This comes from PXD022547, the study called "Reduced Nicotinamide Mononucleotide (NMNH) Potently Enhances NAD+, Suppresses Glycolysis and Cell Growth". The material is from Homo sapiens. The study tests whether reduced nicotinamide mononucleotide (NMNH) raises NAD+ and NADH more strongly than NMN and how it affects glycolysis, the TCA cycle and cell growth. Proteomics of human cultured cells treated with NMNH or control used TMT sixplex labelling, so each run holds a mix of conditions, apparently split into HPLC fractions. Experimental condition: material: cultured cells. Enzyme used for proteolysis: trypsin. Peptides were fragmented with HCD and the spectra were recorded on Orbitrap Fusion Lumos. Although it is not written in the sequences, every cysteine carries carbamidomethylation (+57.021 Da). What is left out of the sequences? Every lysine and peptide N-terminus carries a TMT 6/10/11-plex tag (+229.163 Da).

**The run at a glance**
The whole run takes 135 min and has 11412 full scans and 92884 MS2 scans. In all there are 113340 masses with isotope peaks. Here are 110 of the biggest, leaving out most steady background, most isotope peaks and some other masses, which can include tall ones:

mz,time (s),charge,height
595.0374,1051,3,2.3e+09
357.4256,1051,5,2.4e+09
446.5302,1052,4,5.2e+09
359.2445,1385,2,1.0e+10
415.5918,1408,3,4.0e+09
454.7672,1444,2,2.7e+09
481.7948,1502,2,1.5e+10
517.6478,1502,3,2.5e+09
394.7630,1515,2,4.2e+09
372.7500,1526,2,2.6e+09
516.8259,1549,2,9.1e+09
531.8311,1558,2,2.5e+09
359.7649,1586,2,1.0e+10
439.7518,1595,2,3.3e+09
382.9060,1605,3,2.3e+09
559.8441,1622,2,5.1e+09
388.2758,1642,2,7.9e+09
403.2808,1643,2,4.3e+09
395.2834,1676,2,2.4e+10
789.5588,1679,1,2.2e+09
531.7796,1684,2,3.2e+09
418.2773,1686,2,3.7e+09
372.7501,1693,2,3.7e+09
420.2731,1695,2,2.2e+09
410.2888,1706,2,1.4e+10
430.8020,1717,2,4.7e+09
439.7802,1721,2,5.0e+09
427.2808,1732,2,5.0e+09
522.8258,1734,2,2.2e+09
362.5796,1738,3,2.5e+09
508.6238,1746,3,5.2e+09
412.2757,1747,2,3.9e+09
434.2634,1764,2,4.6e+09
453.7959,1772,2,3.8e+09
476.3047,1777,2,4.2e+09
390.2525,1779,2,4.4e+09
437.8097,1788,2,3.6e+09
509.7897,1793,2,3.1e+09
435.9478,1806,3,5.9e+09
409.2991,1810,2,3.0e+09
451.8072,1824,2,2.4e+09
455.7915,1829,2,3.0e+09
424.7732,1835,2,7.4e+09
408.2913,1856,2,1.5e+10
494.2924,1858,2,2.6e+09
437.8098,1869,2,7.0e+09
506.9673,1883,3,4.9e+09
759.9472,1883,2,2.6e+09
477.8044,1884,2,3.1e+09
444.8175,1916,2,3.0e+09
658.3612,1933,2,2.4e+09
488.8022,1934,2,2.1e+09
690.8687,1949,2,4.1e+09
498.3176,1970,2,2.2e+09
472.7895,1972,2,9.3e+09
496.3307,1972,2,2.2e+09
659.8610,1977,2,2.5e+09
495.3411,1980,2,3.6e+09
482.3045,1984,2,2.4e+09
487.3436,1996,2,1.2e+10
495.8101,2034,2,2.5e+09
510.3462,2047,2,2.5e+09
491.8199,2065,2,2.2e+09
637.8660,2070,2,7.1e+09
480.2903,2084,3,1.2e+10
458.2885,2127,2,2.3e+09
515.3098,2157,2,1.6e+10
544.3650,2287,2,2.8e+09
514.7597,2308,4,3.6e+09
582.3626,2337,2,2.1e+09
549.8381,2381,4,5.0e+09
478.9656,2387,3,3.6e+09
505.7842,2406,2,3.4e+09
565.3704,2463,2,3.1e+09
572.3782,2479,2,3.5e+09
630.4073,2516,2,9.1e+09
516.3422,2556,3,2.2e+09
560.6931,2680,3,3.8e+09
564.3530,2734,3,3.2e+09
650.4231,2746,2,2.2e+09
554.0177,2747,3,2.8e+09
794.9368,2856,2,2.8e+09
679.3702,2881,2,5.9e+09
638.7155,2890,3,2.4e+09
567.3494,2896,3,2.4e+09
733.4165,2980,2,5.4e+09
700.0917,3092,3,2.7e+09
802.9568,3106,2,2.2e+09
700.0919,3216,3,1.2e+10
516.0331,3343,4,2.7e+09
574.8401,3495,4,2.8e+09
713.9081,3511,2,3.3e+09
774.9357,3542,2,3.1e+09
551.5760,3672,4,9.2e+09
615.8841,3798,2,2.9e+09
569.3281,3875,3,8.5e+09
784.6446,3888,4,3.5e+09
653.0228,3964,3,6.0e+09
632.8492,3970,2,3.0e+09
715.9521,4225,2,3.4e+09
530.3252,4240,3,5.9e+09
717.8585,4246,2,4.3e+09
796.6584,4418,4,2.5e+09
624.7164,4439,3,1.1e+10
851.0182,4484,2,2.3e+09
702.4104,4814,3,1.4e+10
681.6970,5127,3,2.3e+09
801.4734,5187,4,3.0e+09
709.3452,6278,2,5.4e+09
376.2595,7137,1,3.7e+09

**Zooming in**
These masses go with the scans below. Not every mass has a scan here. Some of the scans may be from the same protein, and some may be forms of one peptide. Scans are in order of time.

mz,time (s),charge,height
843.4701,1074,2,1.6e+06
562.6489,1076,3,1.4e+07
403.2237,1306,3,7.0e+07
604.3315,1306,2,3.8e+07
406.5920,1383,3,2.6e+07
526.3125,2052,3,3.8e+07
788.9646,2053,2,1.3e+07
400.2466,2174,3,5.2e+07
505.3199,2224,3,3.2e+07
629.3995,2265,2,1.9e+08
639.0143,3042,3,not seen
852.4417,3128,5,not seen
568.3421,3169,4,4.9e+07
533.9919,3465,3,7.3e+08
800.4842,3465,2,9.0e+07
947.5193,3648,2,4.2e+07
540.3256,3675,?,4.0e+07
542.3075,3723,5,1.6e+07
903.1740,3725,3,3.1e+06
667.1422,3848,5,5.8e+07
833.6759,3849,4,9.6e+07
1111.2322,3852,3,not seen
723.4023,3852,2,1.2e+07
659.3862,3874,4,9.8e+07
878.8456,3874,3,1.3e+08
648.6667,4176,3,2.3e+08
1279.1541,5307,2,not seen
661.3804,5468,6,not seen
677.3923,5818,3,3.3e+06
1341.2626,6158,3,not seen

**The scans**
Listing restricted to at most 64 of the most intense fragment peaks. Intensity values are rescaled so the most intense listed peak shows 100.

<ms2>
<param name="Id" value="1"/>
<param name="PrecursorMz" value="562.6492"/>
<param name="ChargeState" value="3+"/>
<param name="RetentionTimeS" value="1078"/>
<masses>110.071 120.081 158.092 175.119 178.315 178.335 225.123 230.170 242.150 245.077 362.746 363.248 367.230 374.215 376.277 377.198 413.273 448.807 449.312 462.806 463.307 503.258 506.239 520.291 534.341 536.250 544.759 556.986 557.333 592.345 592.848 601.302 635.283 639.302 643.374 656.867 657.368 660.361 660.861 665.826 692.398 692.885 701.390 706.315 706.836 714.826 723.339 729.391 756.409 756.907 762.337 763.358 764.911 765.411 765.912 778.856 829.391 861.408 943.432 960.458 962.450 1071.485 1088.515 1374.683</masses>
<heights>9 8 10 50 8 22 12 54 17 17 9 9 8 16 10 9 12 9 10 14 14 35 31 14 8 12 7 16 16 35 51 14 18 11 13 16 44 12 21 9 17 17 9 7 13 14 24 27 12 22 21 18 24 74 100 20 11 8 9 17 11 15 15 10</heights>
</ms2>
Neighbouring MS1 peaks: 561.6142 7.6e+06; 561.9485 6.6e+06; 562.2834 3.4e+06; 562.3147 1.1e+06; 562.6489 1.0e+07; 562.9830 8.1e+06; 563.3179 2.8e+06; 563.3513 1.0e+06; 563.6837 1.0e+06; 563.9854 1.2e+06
Fragment annotation:
ion	m/z
y1 +R	175.119
y3 +AQ	374.215
y4 +E	503.258
y7 +GSD	762.337
y8 +V	861.408
y9 +T	962.450
y10(2+) +K	660.361
b1 +H	367.230
b2(2+) +K	362.746
b3(2+) +T	413.273
b4(2+) +V	462.806
b7(2+) +GSD	592.345
b8(2+) +E	656.867
b10(2+) +AQ	756.409
y1-17	158.092
Imm-H	110.071
tag ion	230.170
b4(2+) M+1	463.307
b7(2+) M+1	592.848
Suggested sequence: HKTVGSDEAQR [very strong, 99%]

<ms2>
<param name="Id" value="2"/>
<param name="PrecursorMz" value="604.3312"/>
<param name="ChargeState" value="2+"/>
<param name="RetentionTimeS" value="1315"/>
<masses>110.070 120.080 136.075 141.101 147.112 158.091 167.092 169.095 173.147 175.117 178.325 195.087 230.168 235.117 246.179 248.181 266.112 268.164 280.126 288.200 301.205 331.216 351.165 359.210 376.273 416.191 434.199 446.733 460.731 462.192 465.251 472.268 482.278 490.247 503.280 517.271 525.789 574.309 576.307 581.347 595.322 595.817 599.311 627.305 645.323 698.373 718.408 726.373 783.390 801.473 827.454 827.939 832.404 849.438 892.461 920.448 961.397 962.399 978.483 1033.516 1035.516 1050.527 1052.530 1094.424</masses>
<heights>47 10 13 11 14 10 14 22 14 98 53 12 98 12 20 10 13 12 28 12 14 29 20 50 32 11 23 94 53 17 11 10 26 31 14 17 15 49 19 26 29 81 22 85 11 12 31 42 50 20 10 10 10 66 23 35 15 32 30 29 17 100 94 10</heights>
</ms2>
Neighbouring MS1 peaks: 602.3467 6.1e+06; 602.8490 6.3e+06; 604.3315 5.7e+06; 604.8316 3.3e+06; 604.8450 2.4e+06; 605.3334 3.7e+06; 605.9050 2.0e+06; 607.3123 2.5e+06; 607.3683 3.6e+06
Fragment annotation:
ion	m/z
y1 +R	175.117
y2 +L	288.200
y4 +GH	482.278
y5 +V	581.347
y6 +H	718.408
y7 +M	849.438
b1 +E	359.210
b2 +M	490.247
b3 +H	627.305
b4 +V	726.373
b5 +G	783.390
b6 +H	920.448
b6(2+)	460.731
b7 +L	1033.516
b7(2+)	517.271
y1-17	158.091
y4-17	465.251
y7-17	832.404
a1	331.216
a3	599.311
a4	698.373
a6	892.461
precursor-18(2+)	595.322
precursor-17(2+)	595.817
internal GH-28	167.092
internal GH	195.087
Imm-H	110.070
tag ion	230.168
Suggested sequence: EMHVGHLR [very strong, 99%]

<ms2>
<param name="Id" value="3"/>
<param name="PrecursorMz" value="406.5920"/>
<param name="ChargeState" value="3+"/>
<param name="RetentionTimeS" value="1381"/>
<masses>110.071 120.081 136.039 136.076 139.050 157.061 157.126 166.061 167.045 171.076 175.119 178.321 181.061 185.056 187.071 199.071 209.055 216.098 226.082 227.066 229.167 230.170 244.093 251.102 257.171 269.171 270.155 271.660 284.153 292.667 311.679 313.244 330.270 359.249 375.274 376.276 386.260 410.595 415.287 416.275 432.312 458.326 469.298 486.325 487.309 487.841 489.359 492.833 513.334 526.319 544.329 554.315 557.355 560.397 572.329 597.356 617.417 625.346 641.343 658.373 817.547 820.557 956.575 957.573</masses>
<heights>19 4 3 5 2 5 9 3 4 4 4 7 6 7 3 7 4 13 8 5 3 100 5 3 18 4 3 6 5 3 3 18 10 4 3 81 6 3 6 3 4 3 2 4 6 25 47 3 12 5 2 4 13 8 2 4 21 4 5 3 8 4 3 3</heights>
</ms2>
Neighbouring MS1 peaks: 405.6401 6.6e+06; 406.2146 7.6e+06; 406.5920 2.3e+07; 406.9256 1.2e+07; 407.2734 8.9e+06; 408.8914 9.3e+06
Fragment annotation:
ion	m/z
y1 +K	376.276
y2 +L	489.359
y3 +Q	617.417
b2 +SV	416.275
b3 +Q	544.329
y1-17	359.249
b3-18	526.319
tag ion	230.170
Suggested sequence: SVQGQLK [strong, 90%]

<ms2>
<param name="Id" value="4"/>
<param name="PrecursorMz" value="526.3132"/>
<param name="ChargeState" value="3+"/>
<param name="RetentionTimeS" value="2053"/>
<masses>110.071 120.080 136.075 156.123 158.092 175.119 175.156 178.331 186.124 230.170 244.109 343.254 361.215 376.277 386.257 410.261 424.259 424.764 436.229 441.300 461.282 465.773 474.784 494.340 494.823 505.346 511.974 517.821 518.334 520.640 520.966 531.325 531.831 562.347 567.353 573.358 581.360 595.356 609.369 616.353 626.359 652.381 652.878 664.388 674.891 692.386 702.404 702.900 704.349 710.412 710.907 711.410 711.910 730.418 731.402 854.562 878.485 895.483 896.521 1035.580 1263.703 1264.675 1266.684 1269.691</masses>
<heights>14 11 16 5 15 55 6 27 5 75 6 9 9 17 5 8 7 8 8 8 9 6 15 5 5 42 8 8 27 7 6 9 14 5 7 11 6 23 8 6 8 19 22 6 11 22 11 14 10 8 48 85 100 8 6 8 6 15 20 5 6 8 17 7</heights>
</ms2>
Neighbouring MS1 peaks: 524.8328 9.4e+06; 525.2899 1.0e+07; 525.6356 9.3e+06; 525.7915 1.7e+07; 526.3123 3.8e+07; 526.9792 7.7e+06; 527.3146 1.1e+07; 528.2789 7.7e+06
Fragment annotation:
ion	m/z
y1 +R	175.119
y6	730.418
b1 +M	361.215
b3(2+) +KE	424.259
b4(2+) +T	474.784
b5(2+) +L	531.325
b6(2+) +Q	595.356
b7(2+) +N	652.381
y1-17	158.092
b4-18(2+)	465.773
precursor-17(3+)	520.640
tag ion	230.170
b3(2+) M+1	424.764
b7(2+) M+1	652.878
Suggested sequence: MKETLQNVR [very strong, 99%]

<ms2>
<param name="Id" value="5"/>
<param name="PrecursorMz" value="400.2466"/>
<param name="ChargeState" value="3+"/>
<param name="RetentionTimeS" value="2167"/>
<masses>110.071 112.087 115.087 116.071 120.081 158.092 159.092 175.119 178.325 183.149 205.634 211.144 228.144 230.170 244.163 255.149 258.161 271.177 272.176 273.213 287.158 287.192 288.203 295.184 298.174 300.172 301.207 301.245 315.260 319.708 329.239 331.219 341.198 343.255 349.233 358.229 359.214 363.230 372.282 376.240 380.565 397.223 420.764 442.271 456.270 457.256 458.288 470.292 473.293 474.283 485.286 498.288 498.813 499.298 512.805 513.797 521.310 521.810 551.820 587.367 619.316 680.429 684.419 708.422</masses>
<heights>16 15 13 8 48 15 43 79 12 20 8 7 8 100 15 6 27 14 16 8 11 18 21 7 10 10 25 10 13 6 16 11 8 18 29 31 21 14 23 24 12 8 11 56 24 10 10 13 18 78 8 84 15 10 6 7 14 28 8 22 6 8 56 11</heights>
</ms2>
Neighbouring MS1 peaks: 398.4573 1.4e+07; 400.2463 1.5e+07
Fragment annotation:
ion	m/z
y1 +R	175.119
y2 +L	288.203
y3 +W	474.283
y4 +I	587.367
y5 +P	684.419
y6(2+) +R	420.764
b1 +E	359.214
b2(2+) +R	258.161
b4(2+) +PI	363.230
b5(2+) +W	456.270
y1-17	158.092
y2-17	271.177
y3-17	457.256
b2-17	498.288
b3-17(2+)	298.174
b4-17	708.422
a1	331.219
internal PI-28	183.149
internal PI	211.144
internal IW-28	272.176
internal IW	300.172
internal PIW	397.223
Imm-R-17	112.087
Imm-W	159.092
tag ion	230.170
Suggested sequence: ERPIWLR [very strong, 99%]

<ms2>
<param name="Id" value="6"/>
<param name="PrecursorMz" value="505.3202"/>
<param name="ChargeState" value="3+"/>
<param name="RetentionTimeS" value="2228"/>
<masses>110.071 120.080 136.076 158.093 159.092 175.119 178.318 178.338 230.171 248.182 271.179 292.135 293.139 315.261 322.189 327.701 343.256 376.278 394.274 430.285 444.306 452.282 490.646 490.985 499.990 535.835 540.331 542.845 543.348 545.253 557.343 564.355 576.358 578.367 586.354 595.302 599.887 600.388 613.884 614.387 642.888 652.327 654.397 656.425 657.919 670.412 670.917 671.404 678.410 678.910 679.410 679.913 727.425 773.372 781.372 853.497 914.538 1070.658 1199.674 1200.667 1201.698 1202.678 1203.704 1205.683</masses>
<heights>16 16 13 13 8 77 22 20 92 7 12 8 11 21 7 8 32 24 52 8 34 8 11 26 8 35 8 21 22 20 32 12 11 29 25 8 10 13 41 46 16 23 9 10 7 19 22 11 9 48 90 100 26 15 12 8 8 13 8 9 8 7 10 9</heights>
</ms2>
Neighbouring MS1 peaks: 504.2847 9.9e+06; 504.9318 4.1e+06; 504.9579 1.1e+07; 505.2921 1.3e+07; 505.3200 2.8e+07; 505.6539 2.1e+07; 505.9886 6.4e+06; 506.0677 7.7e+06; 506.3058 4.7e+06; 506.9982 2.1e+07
Fragment annotation:
ion	m/z
y1 +R	175.119
y4 +AAI	430.285
y5(2+) +K	394.274
y8 +PAD	1070.658
y8(2+)	535.835
y9(2+) +T	586.354
b1 +L	343.256
b2 +T	444.306
b5 +PAD	727.425
b6(2+) +K	542.845
b7(2+) +A	578.367
b8(2+) +A	613.884
y1-17	158.093
y2-17	271.179
a1	315.261
tag ion	230.171
b6(2+) M+1	543.348
b8(2+) M+1	614.387
Suggested sequence: LTPADKAAIR [very strong, 99%]

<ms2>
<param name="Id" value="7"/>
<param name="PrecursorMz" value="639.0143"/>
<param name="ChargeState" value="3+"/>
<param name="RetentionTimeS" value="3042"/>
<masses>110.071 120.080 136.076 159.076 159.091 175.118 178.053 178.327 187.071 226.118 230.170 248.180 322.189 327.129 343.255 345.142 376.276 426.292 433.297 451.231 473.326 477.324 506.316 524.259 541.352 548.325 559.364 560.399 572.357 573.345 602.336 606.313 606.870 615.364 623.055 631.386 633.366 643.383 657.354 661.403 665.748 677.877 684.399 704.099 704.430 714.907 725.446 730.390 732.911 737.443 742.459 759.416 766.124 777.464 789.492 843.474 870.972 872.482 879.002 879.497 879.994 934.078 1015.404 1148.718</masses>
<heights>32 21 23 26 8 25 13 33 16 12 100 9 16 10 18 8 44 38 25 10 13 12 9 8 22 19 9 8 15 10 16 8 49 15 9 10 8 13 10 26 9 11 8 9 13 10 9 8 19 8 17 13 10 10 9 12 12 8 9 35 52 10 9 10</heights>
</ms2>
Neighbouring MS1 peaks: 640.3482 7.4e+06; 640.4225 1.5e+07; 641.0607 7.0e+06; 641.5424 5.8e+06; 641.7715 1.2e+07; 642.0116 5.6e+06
Fragment annotation:
ion	m/z
y1 +R	175.118
y2 +F	322.189
y3 +E	451.231
y3(2+)	226.118
y8(2+)	657.354
b4	602.336
b5 +Q	730.390
b9(2+)	732.911
b11(2+) +EF	870.972
Imm-F	120.080
Imm-Y	136.076
tag ion	230.170
Suggested sequence: SLGDQYVKDEFR [strong, 90%]

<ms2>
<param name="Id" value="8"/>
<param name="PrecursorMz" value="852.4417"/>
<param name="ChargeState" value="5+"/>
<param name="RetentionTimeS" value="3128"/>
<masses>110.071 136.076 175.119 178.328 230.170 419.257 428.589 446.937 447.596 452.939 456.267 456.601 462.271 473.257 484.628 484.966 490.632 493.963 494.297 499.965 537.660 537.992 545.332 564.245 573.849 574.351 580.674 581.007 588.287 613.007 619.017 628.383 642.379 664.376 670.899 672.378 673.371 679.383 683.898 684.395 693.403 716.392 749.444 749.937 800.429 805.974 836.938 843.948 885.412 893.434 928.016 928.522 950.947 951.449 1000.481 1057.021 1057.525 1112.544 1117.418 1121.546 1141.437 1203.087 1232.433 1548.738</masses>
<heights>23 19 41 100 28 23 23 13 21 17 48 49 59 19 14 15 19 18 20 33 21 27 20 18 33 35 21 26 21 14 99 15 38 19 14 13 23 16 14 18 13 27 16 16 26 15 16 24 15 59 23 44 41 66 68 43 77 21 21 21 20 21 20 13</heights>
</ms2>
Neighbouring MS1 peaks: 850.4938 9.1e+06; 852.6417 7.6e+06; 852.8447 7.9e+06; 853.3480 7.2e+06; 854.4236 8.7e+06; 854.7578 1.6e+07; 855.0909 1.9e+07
Fragment annotation:
ion	m/z
y1 +R	175.119
y6	672.378
y16(2+)	893.434
y17(2+) +D	950.947
y18(2+) +V	1000.481
y19(2+) +I	1057.021
b7(2+)	573.849
b8(2+) +H	642.379
b8(3+)	428.589
b9(3+) +T	462.271
b10(2+) +L	749.444
b10(3+)	499.965
b11(3+) +L	537.660
b12(3+) +E	580.674
b13(2+) +D	928.016
b13(3+)	619.017
b14(3+) +Y	673.371
y20-17(2+)	1112.544
b9-18(2+)	683.898
Imm-H	110.071
Imm-Y	136.076
tag ion	230.170
b11(3+) M+1	537.992
b7(2+) M+1	574.351
b12(3+) M+1	581.007
b9-18(2+) M+1	684.395
b13(2+) M+1	928.522
y17(2+) M+1	951.449
y19(2+) M+1	1057.525
Suggested sequence: KTATQTGHTLLEDYQIVDNSQRENQEGAANVNVR [very strong, 99%]

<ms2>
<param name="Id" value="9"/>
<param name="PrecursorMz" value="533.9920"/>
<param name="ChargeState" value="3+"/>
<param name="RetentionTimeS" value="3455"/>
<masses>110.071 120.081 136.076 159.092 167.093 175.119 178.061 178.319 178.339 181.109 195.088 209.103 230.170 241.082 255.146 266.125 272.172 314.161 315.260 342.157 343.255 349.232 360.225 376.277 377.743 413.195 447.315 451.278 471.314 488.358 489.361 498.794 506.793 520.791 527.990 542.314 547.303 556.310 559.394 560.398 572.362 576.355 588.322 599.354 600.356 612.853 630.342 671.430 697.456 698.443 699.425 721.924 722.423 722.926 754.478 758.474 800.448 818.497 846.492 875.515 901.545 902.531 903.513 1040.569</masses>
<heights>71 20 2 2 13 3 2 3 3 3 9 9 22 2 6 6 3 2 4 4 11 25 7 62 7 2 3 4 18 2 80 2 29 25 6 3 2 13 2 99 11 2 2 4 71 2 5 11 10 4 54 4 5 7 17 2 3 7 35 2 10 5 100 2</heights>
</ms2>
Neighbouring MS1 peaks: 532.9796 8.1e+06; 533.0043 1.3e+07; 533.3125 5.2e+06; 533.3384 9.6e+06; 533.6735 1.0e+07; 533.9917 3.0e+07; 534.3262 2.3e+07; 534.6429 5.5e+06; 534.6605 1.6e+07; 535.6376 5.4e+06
Fragment annotation:
ion	m/z
y1 +K	376.277
y2 +I	489.361
y3 +A	560.398
y4 +H	697.456
y4(2+)	349.232
y5 +G	754.478
y5(2+)	377.743
y6 +F	901.545
y6(2+)	451.278
b1 +L	343.255
b2 +Q	471.314
b3 +E	600.356
b4 +V	699.425
b5 +F	846.492
b6 +G	903.513
b7 +H	1040.569
b7(2+)	520.791
b8(2+) +A	556.310
b9(2+) +I	612.853
b8-18(2+)	547.303
a1	315.260
a3	572.362
a4	671.430
a5	818.497
a6	875.515
precursor-18(3+)	527.990
internal GH-28	167.093
internal HA-28	181.109
internal GH	195.088
internal HA	209.103
internal GHA	266.125
internal FGH	342.157
internal FGHA	413.195
Imm-H	110.071
Imm-F	120.081
tag ion	230.170
Suggested sequence: LQEVFGHAIK [very strong, 99%]

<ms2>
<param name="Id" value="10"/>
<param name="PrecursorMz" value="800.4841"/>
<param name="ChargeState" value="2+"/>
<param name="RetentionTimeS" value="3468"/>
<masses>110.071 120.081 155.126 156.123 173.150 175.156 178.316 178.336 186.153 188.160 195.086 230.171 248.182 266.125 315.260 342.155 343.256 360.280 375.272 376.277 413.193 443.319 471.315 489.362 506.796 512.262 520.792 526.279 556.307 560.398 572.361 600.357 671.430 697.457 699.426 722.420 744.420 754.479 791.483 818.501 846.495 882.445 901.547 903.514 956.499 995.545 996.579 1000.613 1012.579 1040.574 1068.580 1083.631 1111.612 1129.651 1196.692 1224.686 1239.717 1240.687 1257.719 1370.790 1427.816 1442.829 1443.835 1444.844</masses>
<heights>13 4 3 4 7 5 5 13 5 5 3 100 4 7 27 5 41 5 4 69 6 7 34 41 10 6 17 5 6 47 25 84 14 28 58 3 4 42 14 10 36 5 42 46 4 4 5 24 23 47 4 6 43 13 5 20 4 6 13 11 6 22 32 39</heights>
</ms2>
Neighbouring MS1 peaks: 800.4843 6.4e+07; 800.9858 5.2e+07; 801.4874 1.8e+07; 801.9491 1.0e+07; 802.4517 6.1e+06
Same neutral mass as scan 9, at another charge and at about the same time. Shared peaks include scan 9's b7(2+), b8(2+), y1, y2, y3, y4, y5 and y6.
Fragment annotation:
ion	m/z
y1 +K	376.277
y2 +I	489.362
y3 +A	560.398
y4 +H	697.457
y5 +G	754.479
y6 +F	901.547
y7 +V	1000.613
y8 +E	1129.651
y9 +Q	1257.719
b1 +L	343.256
b2 +Q	471.315
b3 +E	600.357
b4 +V	699.426
b5 +F	846.495
b6 +G	903.514
b7 +H	1040.574
b7(2+)	520.792
b8 +A	1111.612
b8(2+)	556.307
b9 +I	1224.686
y9-18	1239.717
y9-17	1240.687
a1	315.260
a2	443.319
a3	572.361
a4	671.430
a5	818.501
a7	1012.579
precursor-18(2+)	791.483
internal GH	195.086
internal GHA	266.125
internal FGH	342.155
internal FGHA	413.193
Imm-H	110.071
Imm-F	120.081
tag ion	230.171
Suggested sequence: LQEVFGHAIK [very strong, 99%]

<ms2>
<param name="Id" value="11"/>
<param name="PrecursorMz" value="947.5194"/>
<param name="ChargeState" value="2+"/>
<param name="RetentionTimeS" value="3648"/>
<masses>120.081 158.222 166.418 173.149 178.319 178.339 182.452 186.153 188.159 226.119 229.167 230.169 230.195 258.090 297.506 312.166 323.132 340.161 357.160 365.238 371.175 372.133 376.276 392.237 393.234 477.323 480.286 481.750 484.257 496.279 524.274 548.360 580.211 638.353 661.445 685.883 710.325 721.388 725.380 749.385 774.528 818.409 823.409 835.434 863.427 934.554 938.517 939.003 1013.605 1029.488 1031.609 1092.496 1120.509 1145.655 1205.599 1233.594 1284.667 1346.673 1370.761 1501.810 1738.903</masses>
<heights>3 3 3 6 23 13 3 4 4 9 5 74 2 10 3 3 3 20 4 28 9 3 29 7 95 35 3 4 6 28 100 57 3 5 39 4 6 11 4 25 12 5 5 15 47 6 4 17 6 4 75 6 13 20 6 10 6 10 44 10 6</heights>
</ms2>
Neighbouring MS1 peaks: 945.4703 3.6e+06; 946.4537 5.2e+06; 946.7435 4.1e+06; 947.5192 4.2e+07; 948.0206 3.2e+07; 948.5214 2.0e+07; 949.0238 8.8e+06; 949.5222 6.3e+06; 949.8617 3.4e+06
Fragment annotation:
ion	m/z
y1 +K	376.276
y2 +T	477.323
y3 +A	548.360
y4 +I	661.445
y5 +I	774.528
y6 +C	934.554
y7 +P	1031.609
y8 +N	1145.655
y10 +PQ	1370.761
y10(2+)	685.883
y11 +M	1501.810
b1 +Y	393.234
b2 +M	524.274
b4 +PQ	749.385
b5 +N	863.427
b7 +PC	1120.509
b8 +I	1233.594
b9 +I	1346.673
y7-18	1013.605
a1	365.238
a2	496.279
a4	721.388
a5	835.434
a8	1205.599
precursor-18(2+)	938.517
precursor-17(2+)	939.003
internal PQ	226.119
internal PC	258.090
internal PQN	340.161
internal MPQ	357.160
internal PCI	371.175
internal NPC	372.133
internal PCII	484.257
internal PQNPCI	710.325
tag ion	230.169
Suggested sequence: YMPQNPCIIATK [very strong, 99%]

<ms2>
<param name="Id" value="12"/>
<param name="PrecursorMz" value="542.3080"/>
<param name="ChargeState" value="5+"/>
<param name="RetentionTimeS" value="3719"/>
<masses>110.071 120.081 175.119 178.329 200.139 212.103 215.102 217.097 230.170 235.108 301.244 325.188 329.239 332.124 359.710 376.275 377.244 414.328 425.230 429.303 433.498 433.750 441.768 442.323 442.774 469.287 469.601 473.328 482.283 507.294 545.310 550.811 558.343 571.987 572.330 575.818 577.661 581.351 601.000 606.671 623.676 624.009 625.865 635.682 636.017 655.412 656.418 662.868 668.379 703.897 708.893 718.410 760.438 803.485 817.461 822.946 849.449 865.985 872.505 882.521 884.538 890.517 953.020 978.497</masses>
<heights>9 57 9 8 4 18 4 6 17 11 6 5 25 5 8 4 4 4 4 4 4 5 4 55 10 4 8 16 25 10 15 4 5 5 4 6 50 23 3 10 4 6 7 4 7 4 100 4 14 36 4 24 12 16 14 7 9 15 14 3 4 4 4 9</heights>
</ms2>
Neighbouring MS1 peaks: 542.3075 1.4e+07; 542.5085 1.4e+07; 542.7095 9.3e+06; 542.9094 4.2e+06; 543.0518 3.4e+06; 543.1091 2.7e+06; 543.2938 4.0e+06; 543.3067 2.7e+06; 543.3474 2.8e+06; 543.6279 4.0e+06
Relative to scan 2, this peptide measures about 1499.86 Da heavier. The peaks in common include that scan's y1, y4, y5, y6 and y7.
Fragment annotation:
ion	m/z
y1 +R	175.119
y4 +GHL	482.283
y5 +V	581.351
y6 +H	718.410
y6(2+)	359.710
y7 +M	849.449
y7(2+)	425.230
y8 +E	978.497
y9(2+) +K	668.379
y10(2+) +A	703.897
y10(3+)	469.601
y11(2+) +I	760.438
y11(3+)	507.294
y12(2+) +N	817.461
y12(3+)	545.310
y13(2+) +P	865.985
y13(3+)	577.661
y14(3+) +S	606.671
y15(2+) +S	953.020
y15(3+)	635.682
b1 +V	329.239
b2 +I	442.323
b4 +VD	656.418
b5 +F	803.485
b6 +S	890.517
b6-18	872.505
a1	301.244
a2	414.328
internal PN	212.103
internal VD	215.102
internal FS-18	217.097
internal FS	235.108
internal PNI	325.188
internal AK	429.303
internal AKE	558.343
internal PNIAKE	882.521
Imm-H	110.071
Imm-F	120.081
tag ion	230.170
y15(3+) M+1	636.017
Suggested sequence: VIVDFSSPNIAKEMHVGHLR [very strong, 99%]

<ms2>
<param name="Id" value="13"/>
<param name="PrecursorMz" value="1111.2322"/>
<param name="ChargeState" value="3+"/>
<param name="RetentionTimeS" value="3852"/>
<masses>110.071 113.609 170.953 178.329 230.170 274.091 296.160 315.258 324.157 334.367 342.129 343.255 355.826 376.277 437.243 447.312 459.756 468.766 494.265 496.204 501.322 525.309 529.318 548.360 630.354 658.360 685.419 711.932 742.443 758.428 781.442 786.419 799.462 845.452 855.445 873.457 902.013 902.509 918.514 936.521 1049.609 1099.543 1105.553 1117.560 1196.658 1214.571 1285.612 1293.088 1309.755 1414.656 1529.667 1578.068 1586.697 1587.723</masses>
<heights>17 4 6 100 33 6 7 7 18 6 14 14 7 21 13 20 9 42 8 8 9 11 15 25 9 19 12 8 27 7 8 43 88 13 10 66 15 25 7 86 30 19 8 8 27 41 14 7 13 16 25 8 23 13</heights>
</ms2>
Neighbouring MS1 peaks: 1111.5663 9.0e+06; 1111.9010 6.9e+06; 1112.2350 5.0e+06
Fragment annotation:
ion	m/z
y1 +K	376.277
y2 +A	447.312
y3 +T	548.360
y4 +H	685.419
y5 +G	742.443
y6 +G	799.462
y7 +H	936.521
y7(2+)	468.766
y8 +I	1049.609
y8(2+)	525.309
y9 +F	1196.658
y10 +L	1309.755
y11(2+) +L	711.932
y15(2+)	902.013
b1 +I	343.255
b3 +GE	529.318
b4 +E	658.360
b5 +Q	786.419
b6 +S	873.457
b8 +PE	1099.543
b9 +D	1214.571
b10 +A	1285.612
b11 +E	1414.656
b12 +D	1529.667
b13 +G	1586.697
y6-18	781.442
y7-18	918.514
y7-18(2+)	459.756
b6-18	855.445
a1	315.258
a3	501.322
a5	758.428
a6	845.452
precursor-17(3+)	1105.553
internal PPE	324.157
internal PED	342.129
internal PPEL	437.243
Imm-H	110.071
tag ion	230.170
y15(2+) M+1	902.509
Suggested sequence: IGEEQSPEDAEDGPPELLFIHGGHTAK [very strong, 99%]

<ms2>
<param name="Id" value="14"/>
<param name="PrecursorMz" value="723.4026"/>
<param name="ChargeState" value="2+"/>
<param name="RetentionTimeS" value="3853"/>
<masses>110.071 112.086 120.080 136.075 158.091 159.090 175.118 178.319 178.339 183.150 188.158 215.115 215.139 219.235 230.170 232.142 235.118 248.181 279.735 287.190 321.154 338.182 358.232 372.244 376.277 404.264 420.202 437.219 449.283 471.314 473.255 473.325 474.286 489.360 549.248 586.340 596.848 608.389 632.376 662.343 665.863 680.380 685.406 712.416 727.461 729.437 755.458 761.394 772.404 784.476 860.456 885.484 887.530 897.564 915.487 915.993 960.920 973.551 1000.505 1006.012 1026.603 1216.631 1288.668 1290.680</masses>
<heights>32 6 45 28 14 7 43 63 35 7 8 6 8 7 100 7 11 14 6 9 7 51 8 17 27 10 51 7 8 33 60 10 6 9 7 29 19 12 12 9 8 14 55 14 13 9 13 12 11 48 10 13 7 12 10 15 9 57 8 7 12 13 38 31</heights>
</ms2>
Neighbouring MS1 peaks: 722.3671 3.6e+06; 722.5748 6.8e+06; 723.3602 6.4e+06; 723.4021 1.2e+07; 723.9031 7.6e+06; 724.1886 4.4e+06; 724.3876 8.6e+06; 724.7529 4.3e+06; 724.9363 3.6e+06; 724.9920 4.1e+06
Fragment annotation:
ion	m/z
y1 +R	175.118
y2 +G	232.142
y4 +GM	420.202
y5 +E	549.248
y7 +VI	761.394
y8 +V	860.456
y9 +L	973.551
b1 +G	287.190
b2 +A	358.232
b3 +D	473.255
b4 +L	586.340
b5 +V	685.406
b6 +V	784.476
b7 +I	897.564
b8 +E	1026.603
y1-17	158.091
y2-17	215.115
Imm-R-17	112.086
tag ion	230.170
Suggested sequence: GADLVVIEGMGR [very strong, 99%]

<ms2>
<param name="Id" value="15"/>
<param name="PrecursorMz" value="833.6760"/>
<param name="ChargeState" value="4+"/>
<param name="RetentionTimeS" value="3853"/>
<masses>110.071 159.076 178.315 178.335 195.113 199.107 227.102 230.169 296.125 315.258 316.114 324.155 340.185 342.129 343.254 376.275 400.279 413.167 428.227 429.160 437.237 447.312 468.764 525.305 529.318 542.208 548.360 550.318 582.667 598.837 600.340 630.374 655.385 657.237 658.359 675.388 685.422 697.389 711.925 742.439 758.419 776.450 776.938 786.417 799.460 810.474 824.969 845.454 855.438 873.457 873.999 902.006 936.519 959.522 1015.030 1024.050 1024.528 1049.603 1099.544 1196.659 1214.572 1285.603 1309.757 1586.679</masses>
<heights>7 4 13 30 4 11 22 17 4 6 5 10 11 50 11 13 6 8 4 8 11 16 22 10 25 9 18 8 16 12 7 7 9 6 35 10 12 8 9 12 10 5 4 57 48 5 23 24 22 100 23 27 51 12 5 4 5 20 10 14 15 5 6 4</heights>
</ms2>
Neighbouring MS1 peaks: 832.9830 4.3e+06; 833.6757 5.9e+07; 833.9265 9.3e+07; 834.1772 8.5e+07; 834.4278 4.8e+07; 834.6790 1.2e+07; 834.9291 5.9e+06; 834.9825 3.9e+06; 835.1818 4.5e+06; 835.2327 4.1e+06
The same neutral mass as scan 13, in a different charge state and at about the same time. Shared peaks include that scan's y6, y7, y7(2+), y8, y8(2+), y10, y11(2+) and y15(2+).
Fragment annotation:
ion	m/z
y1 +K	376.275
y2 +A	447.312
y3 +T	548.360
y4 +H	685.422
y5 +G	742.439
y6 +G	799.460
y7 +H	936.519
y7(2+)	468.764
y8 +I	1049.603
y8(2+)	525.305
y9(2+) +F	598.837
y10 +L	1309.757
y10(2+)	655.385
y11(2+) +L	711.925
y12(2+) +E	776.450
y13(2+) +P	824.969
y13(3+)	550.318
y14(3+) +P	582.667
y15(2+) +G	902.006
y16(2+) +D	959.522
y17(2+) +E	1024.050
b1 +I	343.254
b2 +G	400.279
b3 +E	529.318
b4 +E	658.359
b5 +Q	786.417
b6 +S	873.457
b8 +PE	1099.544
b9 +D	1214.572
b10 +A	1285.603
y17-18(2+)	1015.030
b6-18	855.438
a1	315.258
a5	758.419
a6	845.454
internal PP	195.113
internal PE-28	199.107
internal PE	227.102
internal GEE	316.114
internal PPE	324.155
internal PEL	340.185
internal PED	342.129
internal PEDA	413.167
internal SPED	429.160
internal PPEL	437.237
internal PEDAE	542.208
internal PELLF	600.340
internal PEDAED	657.237
internal PPELLF	697.389
Imm-H	110.071
tag ion	230.169
Suggested sequence: IGEEQSPEDAEDGPPELLFIHGGHTAK [very strong, 99%]

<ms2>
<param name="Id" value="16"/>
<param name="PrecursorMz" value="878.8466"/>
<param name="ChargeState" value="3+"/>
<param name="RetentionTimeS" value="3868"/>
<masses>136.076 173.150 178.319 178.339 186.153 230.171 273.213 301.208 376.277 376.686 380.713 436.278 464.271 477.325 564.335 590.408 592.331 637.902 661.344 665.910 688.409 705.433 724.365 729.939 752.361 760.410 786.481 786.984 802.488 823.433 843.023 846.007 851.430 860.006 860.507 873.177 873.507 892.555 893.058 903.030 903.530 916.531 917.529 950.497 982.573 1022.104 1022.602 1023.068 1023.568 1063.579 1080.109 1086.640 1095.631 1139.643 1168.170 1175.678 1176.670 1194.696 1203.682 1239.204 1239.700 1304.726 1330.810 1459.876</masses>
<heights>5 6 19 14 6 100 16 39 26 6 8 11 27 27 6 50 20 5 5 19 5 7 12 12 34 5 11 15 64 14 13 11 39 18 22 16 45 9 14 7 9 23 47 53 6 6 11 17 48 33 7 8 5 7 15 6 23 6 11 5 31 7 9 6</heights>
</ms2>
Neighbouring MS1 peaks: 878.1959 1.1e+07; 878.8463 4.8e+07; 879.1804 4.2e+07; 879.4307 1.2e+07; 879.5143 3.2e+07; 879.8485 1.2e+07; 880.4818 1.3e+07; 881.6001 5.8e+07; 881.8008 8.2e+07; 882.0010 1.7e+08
Fragment annotation:
ion	m/z
y1 +K	376.277
y2 +T	477.325
y3 +I	590.408
y4 +D	705.433
y5 +P	802.488
y6 +N	916.531
y8 +GK	1330.810
y8(2+)	665.910
y9(2+) +Q	729.939
y10(2+) +L	786.481
y11(2+) +L	843.023
y12(2+) +V	892.555
y14(2+) +CV	1022.104
b1 +A	301.208
b2 +Y	464.271
b3 +Q	592.331
b4 +C	752.361
b5 +V	851.430
b6 +V	950.497
b7 +L	1063.579
b8 +L	1176.670
b9 +Q	1304.726
b11(2+) +GK	860.006
b14(2+) +NPD	1023.068
y4-17	688.409
a1	273.213
a2	436.278
a3	564.335
a4	724.365
a5	823.433
precursor-17(3+)	873.177
Imm-Y	136.076
tag ion	230.171
y10(2+) M+1	786.984
b11(2+) M+1	860.507
precursor-17(3+) M+1	873.507
y12(2+) M+1	893.058
y14(2+) M+1	1022.602
Suggested sequence: AYQCVVLLQGKNPDITK [very strong, 99%]

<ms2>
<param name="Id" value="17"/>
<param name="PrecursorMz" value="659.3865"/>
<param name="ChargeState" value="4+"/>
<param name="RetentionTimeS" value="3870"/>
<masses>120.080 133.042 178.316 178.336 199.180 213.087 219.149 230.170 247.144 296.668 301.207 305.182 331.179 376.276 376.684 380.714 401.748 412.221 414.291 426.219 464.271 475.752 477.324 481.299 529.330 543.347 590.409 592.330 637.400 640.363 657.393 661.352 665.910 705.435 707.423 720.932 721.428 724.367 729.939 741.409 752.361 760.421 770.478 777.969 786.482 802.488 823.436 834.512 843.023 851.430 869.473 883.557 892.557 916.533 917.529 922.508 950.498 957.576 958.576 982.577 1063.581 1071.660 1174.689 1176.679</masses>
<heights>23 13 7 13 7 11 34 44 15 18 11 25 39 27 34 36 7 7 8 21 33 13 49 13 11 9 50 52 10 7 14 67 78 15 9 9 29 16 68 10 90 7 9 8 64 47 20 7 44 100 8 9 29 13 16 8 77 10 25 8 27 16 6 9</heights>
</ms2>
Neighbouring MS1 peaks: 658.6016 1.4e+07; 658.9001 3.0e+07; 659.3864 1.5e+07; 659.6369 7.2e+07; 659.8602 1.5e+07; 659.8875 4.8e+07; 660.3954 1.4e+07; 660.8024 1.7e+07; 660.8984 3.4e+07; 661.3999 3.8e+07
Same neutral mass as scan 16, at another charge and at about the same time. Shared peaks include scan 16's y4, y5, y6, y8(2+), y9(2+), y10(2+), y11(2+) and y12(2+).
Fragment annotation:
ion	m/z
y1 +K	376.276
y2 +T	477.324
y3 +I	590.409
y4 +D	705.435
y5 +P	802.488
y5(2+)	401.748
y6 +N	916.533
y7(2+) +K	637.400
y8(2+) +G	665.910
y9(2+) +Q	729.939
y10(2+) +L	786.482
y11(2+) +L	843.023
y12(2+) +V	892.557
b1 +A	301.207
b2 +Y	464.271
b3 +Q	592.330
b4 +C	752.361
b5 +V	851.430
b6 +V	950.498
b7 +L	1063.581
y8-17(2+)	657.393
y9-18(2+)	720.932
y9-17(2+)	721.428
y10-17(2+)	777.969
y11-17(2+)	834.512
y12-18(2+)	883.557
a4	724.367
a5	823.436
a6	922.508
internal PD	213.087
internal GKN	529.330
internal QGK	543.347
Imm-C(cam)	133.042
tag ion	230.170
Suggested sequence: AYQCVVLLQGKNPDITK [very strong, 99%]

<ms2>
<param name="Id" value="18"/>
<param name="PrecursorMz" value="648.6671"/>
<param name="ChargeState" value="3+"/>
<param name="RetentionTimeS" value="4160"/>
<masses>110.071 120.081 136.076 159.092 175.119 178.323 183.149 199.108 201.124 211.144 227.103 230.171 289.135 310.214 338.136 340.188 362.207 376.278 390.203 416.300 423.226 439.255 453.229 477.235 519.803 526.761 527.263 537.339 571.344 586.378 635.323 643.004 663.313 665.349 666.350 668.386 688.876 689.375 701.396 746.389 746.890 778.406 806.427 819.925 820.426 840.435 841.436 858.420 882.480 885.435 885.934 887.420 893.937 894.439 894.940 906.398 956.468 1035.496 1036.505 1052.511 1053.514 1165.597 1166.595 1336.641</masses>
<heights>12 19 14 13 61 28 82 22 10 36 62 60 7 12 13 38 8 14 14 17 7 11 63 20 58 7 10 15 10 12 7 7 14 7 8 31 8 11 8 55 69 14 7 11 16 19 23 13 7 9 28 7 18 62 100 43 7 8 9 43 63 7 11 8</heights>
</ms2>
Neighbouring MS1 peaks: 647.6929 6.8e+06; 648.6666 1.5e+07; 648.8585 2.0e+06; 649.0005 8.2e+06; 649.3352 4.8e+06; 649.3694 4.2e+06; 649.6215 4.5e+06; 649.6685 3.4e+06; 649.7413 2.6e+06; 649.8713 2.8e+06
Fragment annotation:
ion	m/z
y1 +R	175.119
y3 +FM	453.229
y6(2+) +LKD	519.803
b1 +C	390.203
b2 +S	477.235
b3 +W	663.313
b5 +QD	906.398
b7(2+) +LK	688.876
b8(2+) +D	746.389
b9(2+) +F	819.925
b10(2+) +M	885.435
y2-17	289.135
a1	362.207
a3	635.323
internal DLK	586.378
Imm-F	120.081
Imm-W	159.092
tag ion	230.171
b7(2+) M+1	689.375
b8(2+) M+1	746.890
b9(2+) M+1	820.426
Suggested sequence: CSWQDLKDFMR [very strong, 99%]

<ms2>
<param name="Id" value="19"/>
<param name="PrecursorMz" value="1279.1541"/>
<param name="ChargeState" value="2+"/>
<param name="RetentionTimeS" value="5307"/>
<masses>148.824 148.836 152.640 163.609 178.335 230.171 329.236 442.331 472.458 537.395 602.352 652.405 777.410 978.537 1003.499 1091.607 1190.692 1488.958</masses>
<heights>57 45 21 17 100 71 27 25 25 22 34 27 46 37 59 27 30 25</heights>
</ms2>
Fragment annotation:
ion	m/z
y5	777.410
y7 +PE	1003.499
b1 +V	329.236
b2 +I	442.331
b3 +C	602.352
b6 +VNY	978.537
b7 +L	1091.607
b8 +V	1190.692
tag ion	230.171
Suggested sequence: VICVNYLVGFCPEGPSCK [strong, 90%]

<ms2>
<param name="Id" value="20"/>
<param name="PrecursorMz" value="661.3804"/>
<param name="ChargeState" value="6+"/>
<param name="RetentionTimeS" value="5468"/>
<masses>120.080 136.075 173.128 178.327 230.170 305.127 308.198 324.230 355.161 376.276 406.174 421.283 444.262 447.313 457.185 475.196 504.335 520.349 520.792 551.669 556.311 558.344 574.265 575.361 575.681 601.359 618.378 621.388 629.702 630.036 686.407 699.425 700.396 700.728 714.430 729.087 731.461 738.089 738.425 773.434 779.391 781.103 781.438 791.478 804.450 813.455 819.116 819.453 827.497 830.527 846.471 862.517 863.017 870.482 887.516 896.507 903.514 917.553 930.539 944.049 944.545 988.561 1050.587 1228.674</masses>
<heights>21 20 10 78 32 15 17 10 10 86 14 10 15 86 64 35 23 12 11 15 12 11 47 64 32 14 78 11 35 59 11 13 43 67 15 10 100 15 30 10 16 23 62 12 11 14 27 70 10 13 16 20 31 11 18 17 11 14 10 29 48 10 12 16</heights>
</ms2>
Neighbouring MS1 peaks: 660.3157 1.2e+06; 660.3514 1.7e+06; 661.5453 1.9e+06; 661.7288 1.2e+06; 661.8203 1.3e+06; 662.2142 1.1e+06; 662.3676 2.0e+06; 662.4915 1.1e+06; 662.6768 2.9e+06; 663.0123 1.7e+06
Fragment annotation:
ion	m/z
y1 +K	376.276
y2 +A	447.313
y6	887.516
y6(2+)	444.262
y7 +T	988.561
b4	699.425
b6 +FG	903.514
b7(2+) +H	520.792
b8(2+) +A	556.311
b10(2+) +IK	791.478
b11(3+) +A	551.669
b12(2+) +A	862.517
b13(2+) +Y	944.049
b13(3+)	629.702
b15(3+) +PD	700.396
b16(3+) +L	738.089
b17(3+) +E	781.103
b18(3+) +N	819.116
y3-17	558.344
y4-17	686.407
y5-17	773.434
y6-17	870.482
internal PPL	308.198
internal PLL	324.230
internal PPLL	421.283
internal PPLLV	520.349
Imm-F	120.080
Imm-Y	136.075
tag ion	230.170
b13(3+) M+1	630.036
b15(3+) M+1	700.728
b16(3+) M+1	738.425
b17(3+) M+1	781.438
b18(3+) M+1	819.453
b12(2+) M+1	863.017
b13(2+) M+1	944.545
Suggested sequence: LQEVFGHAIKAAYPDLENPPLLVTPSQQAK isolated at M+1 [strong, 95%]

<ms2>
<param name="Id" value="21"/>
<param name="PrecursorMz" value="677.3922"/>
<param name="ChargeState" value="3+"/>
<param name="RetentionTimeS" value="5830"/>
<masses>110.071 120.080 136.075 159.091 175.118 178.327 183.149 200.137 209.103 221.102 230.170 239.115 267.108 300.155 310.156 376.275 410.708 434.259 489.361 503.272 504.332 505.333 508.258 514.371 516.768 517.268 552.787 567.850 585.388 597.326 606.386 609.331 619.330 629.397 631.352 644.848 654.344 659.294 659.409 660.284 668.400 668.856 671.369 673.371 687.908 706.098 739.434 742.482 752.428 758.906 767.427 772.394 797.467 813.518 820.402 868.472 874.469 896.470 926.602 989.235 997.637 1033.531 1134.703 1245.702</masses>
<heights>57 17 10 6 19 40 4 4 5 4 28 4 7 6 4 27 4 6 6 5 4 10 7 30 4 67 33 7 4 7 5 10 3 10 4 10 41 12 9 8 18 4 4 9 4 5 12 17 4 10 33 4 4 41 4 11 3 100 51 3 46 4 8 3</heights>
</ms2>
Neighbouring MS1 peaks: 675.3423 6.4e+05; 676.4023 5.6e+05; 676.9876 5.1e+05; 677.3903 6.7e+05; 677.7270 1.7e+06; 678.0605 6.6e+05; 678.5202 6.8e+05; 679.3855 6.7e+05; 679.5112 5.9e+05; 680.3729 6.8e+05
Fragment annotation:
ion	m/z
y1 +R	175.118
y4 +ILI	514.371
y5 +D	629.397
y6 +L	742.482
y7 +A	813.518
y8 +L	926.602
y9 +A	997.637
y10 +H	1134.703
y10(2+)	567.850
b2 +GF	434.259
b3 +Y	597.326
b4 +G	654.344
b5 +I	767.427
b6 +E	896.470
b7 +H	1033.531
b7(2+)	517.268
b8(2+) +A	552.787
b9(2+) +L	609.331
b10(2+) +A	644.848
b12(2+) +LD	758.906
b7-18(2+)	508.258
a5	739.434
a6	868.472
internal HA	209.103
internal EH-28	239.115
internal EH	267.108
internal GIE	300.155
Imm-H	110.071
Imm-F	120.080
Imm-Y	136.075
tag ion	230.170
Suggested sequence: GFYGIEHALALDILIR [very strong, 99%]

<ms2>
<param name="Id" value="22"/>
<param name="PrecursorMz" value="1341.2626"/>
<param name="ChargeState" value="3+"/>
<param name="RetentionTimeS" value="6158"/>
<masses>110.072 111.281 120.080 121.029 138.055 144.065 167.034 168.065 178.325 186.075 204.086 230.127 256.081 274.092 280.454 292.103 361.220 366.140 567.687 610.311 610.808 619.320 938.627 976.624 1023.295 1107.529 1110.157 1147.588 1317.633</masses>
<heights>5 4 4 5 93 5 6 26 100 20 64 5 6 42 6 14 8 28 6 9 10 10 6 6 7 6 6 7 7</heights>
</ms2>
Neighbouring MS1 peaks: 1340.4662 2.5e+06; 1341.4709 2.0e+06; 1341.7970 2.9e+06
Fragment annotation: none
Suggested sequence: none found

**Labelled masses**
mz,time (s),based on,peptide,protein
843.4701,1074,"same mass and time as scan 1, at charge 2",HKTVGSDEAQR,SDHAF3
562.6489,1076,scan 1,HKTVGSDEAQR,SDHAF3
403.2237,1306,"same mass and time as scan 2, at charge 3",EMHVGHLR,RARS1
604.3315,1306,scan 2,EMHVGHLR,RARS1
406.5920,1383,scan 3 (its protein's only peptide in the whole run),SVQGQLK,MYH3 (rests on one peptide)
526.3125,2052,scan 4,MKETLQNVR,SPART
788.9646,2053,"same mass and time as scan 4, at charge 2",MKETLQNVR,SPART
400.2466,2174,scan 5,ERPIWLR,GTF2E1
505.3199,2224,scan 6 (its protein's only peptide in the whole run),LTPADKAAIR,PHACTR4 (or a close relative) (rests on one peptide)
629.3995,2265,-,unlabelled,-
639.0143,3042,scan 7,SLGDQYVKDEFR,SDHAF3
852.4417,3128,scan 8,KTATQTGHTLLEDYQIVDNSQRENQEGAANVNVR,SPART
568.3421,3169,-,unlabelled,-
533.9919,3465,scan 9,LQEVFGHAIK,RARS1
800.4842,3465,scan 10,LQEVFGHAIK,RARS1
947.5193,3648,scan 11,YMPQNPCIIATK,RBBP4
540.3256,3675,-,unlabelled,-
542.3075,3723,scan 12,VIVDFSSPNIAKEMHVGHLR,RARS1
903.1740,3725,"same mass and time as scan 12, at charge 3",VIVDFSSPNIAKEMHVGHLR,RARS1
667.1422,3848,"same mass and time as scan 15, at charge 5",IGEEQSPEDAEDGPPELLFIHGGHTAK,RBBP4
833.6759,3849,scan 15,IGEEQSPEDAEDGPPELLFIHGGHTAK,RBBP4
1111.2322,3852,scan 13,IGEEQSPEDAEDGPPELLFIHGGHTAK,RBBP4
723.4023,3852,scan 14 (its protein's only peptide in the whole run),GADLVVIEGMGR,PANK4 (rests on one peptide)
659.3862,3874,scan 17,AYQCVVLLQGKNPDITK,RARS1
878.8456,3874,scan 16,AYQCVVLLQGKNPDITK,RARS1
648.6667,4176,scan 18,CSWQDLKDFMR,SRSF6
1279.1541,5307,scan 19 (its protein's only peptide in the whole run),VICVNYLVGFCPEGPSCK,CPSF4 (rests on one peptide)
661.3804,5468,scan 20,LQEVFGHAIKAAYPDLENPPLLVTPSQQAK isolated at M+1,RARS1
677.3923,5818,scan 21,GFYGIEHALALDILIR,GTF2E1
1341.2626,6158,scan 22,unlabelled,-

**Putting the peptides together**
- Scans 1 and 7: 2 peptides of Succinate dehydrogenase assembly factor 3, mitochondrial (SDHAF3, Q9NRP4). These scans cover residues 29-40 and 42-52 of its 125 residues.
- Scans 2, 9, 10, 12, 16, 17 and 20: 5 peptides of Arginine--tRNA ligase, cytoplasmic (RARS1, P54136). These scans cover residues 80-109, 194-213 and 290-306 of its 660 residues.
- Scans 4 and 8: 2 peptides of Spartin (SPART, Q8N0X7). These scans cover residues 81-89 and 615-648 of its 666 residues.
- Scans 5 and 21: 2 peptides of General transcription factor IIE subunit 1 (GTF2E1, P29083). These scans cover residues 24-39 and 276-282 of its 439 residues.
- Scans 11, 13 and 15: 2 peptides of Histone-binding protein RBBP4 (RBBP4, Q09028). These scans cover residues 132-143 and 350-376 of its 425 residues.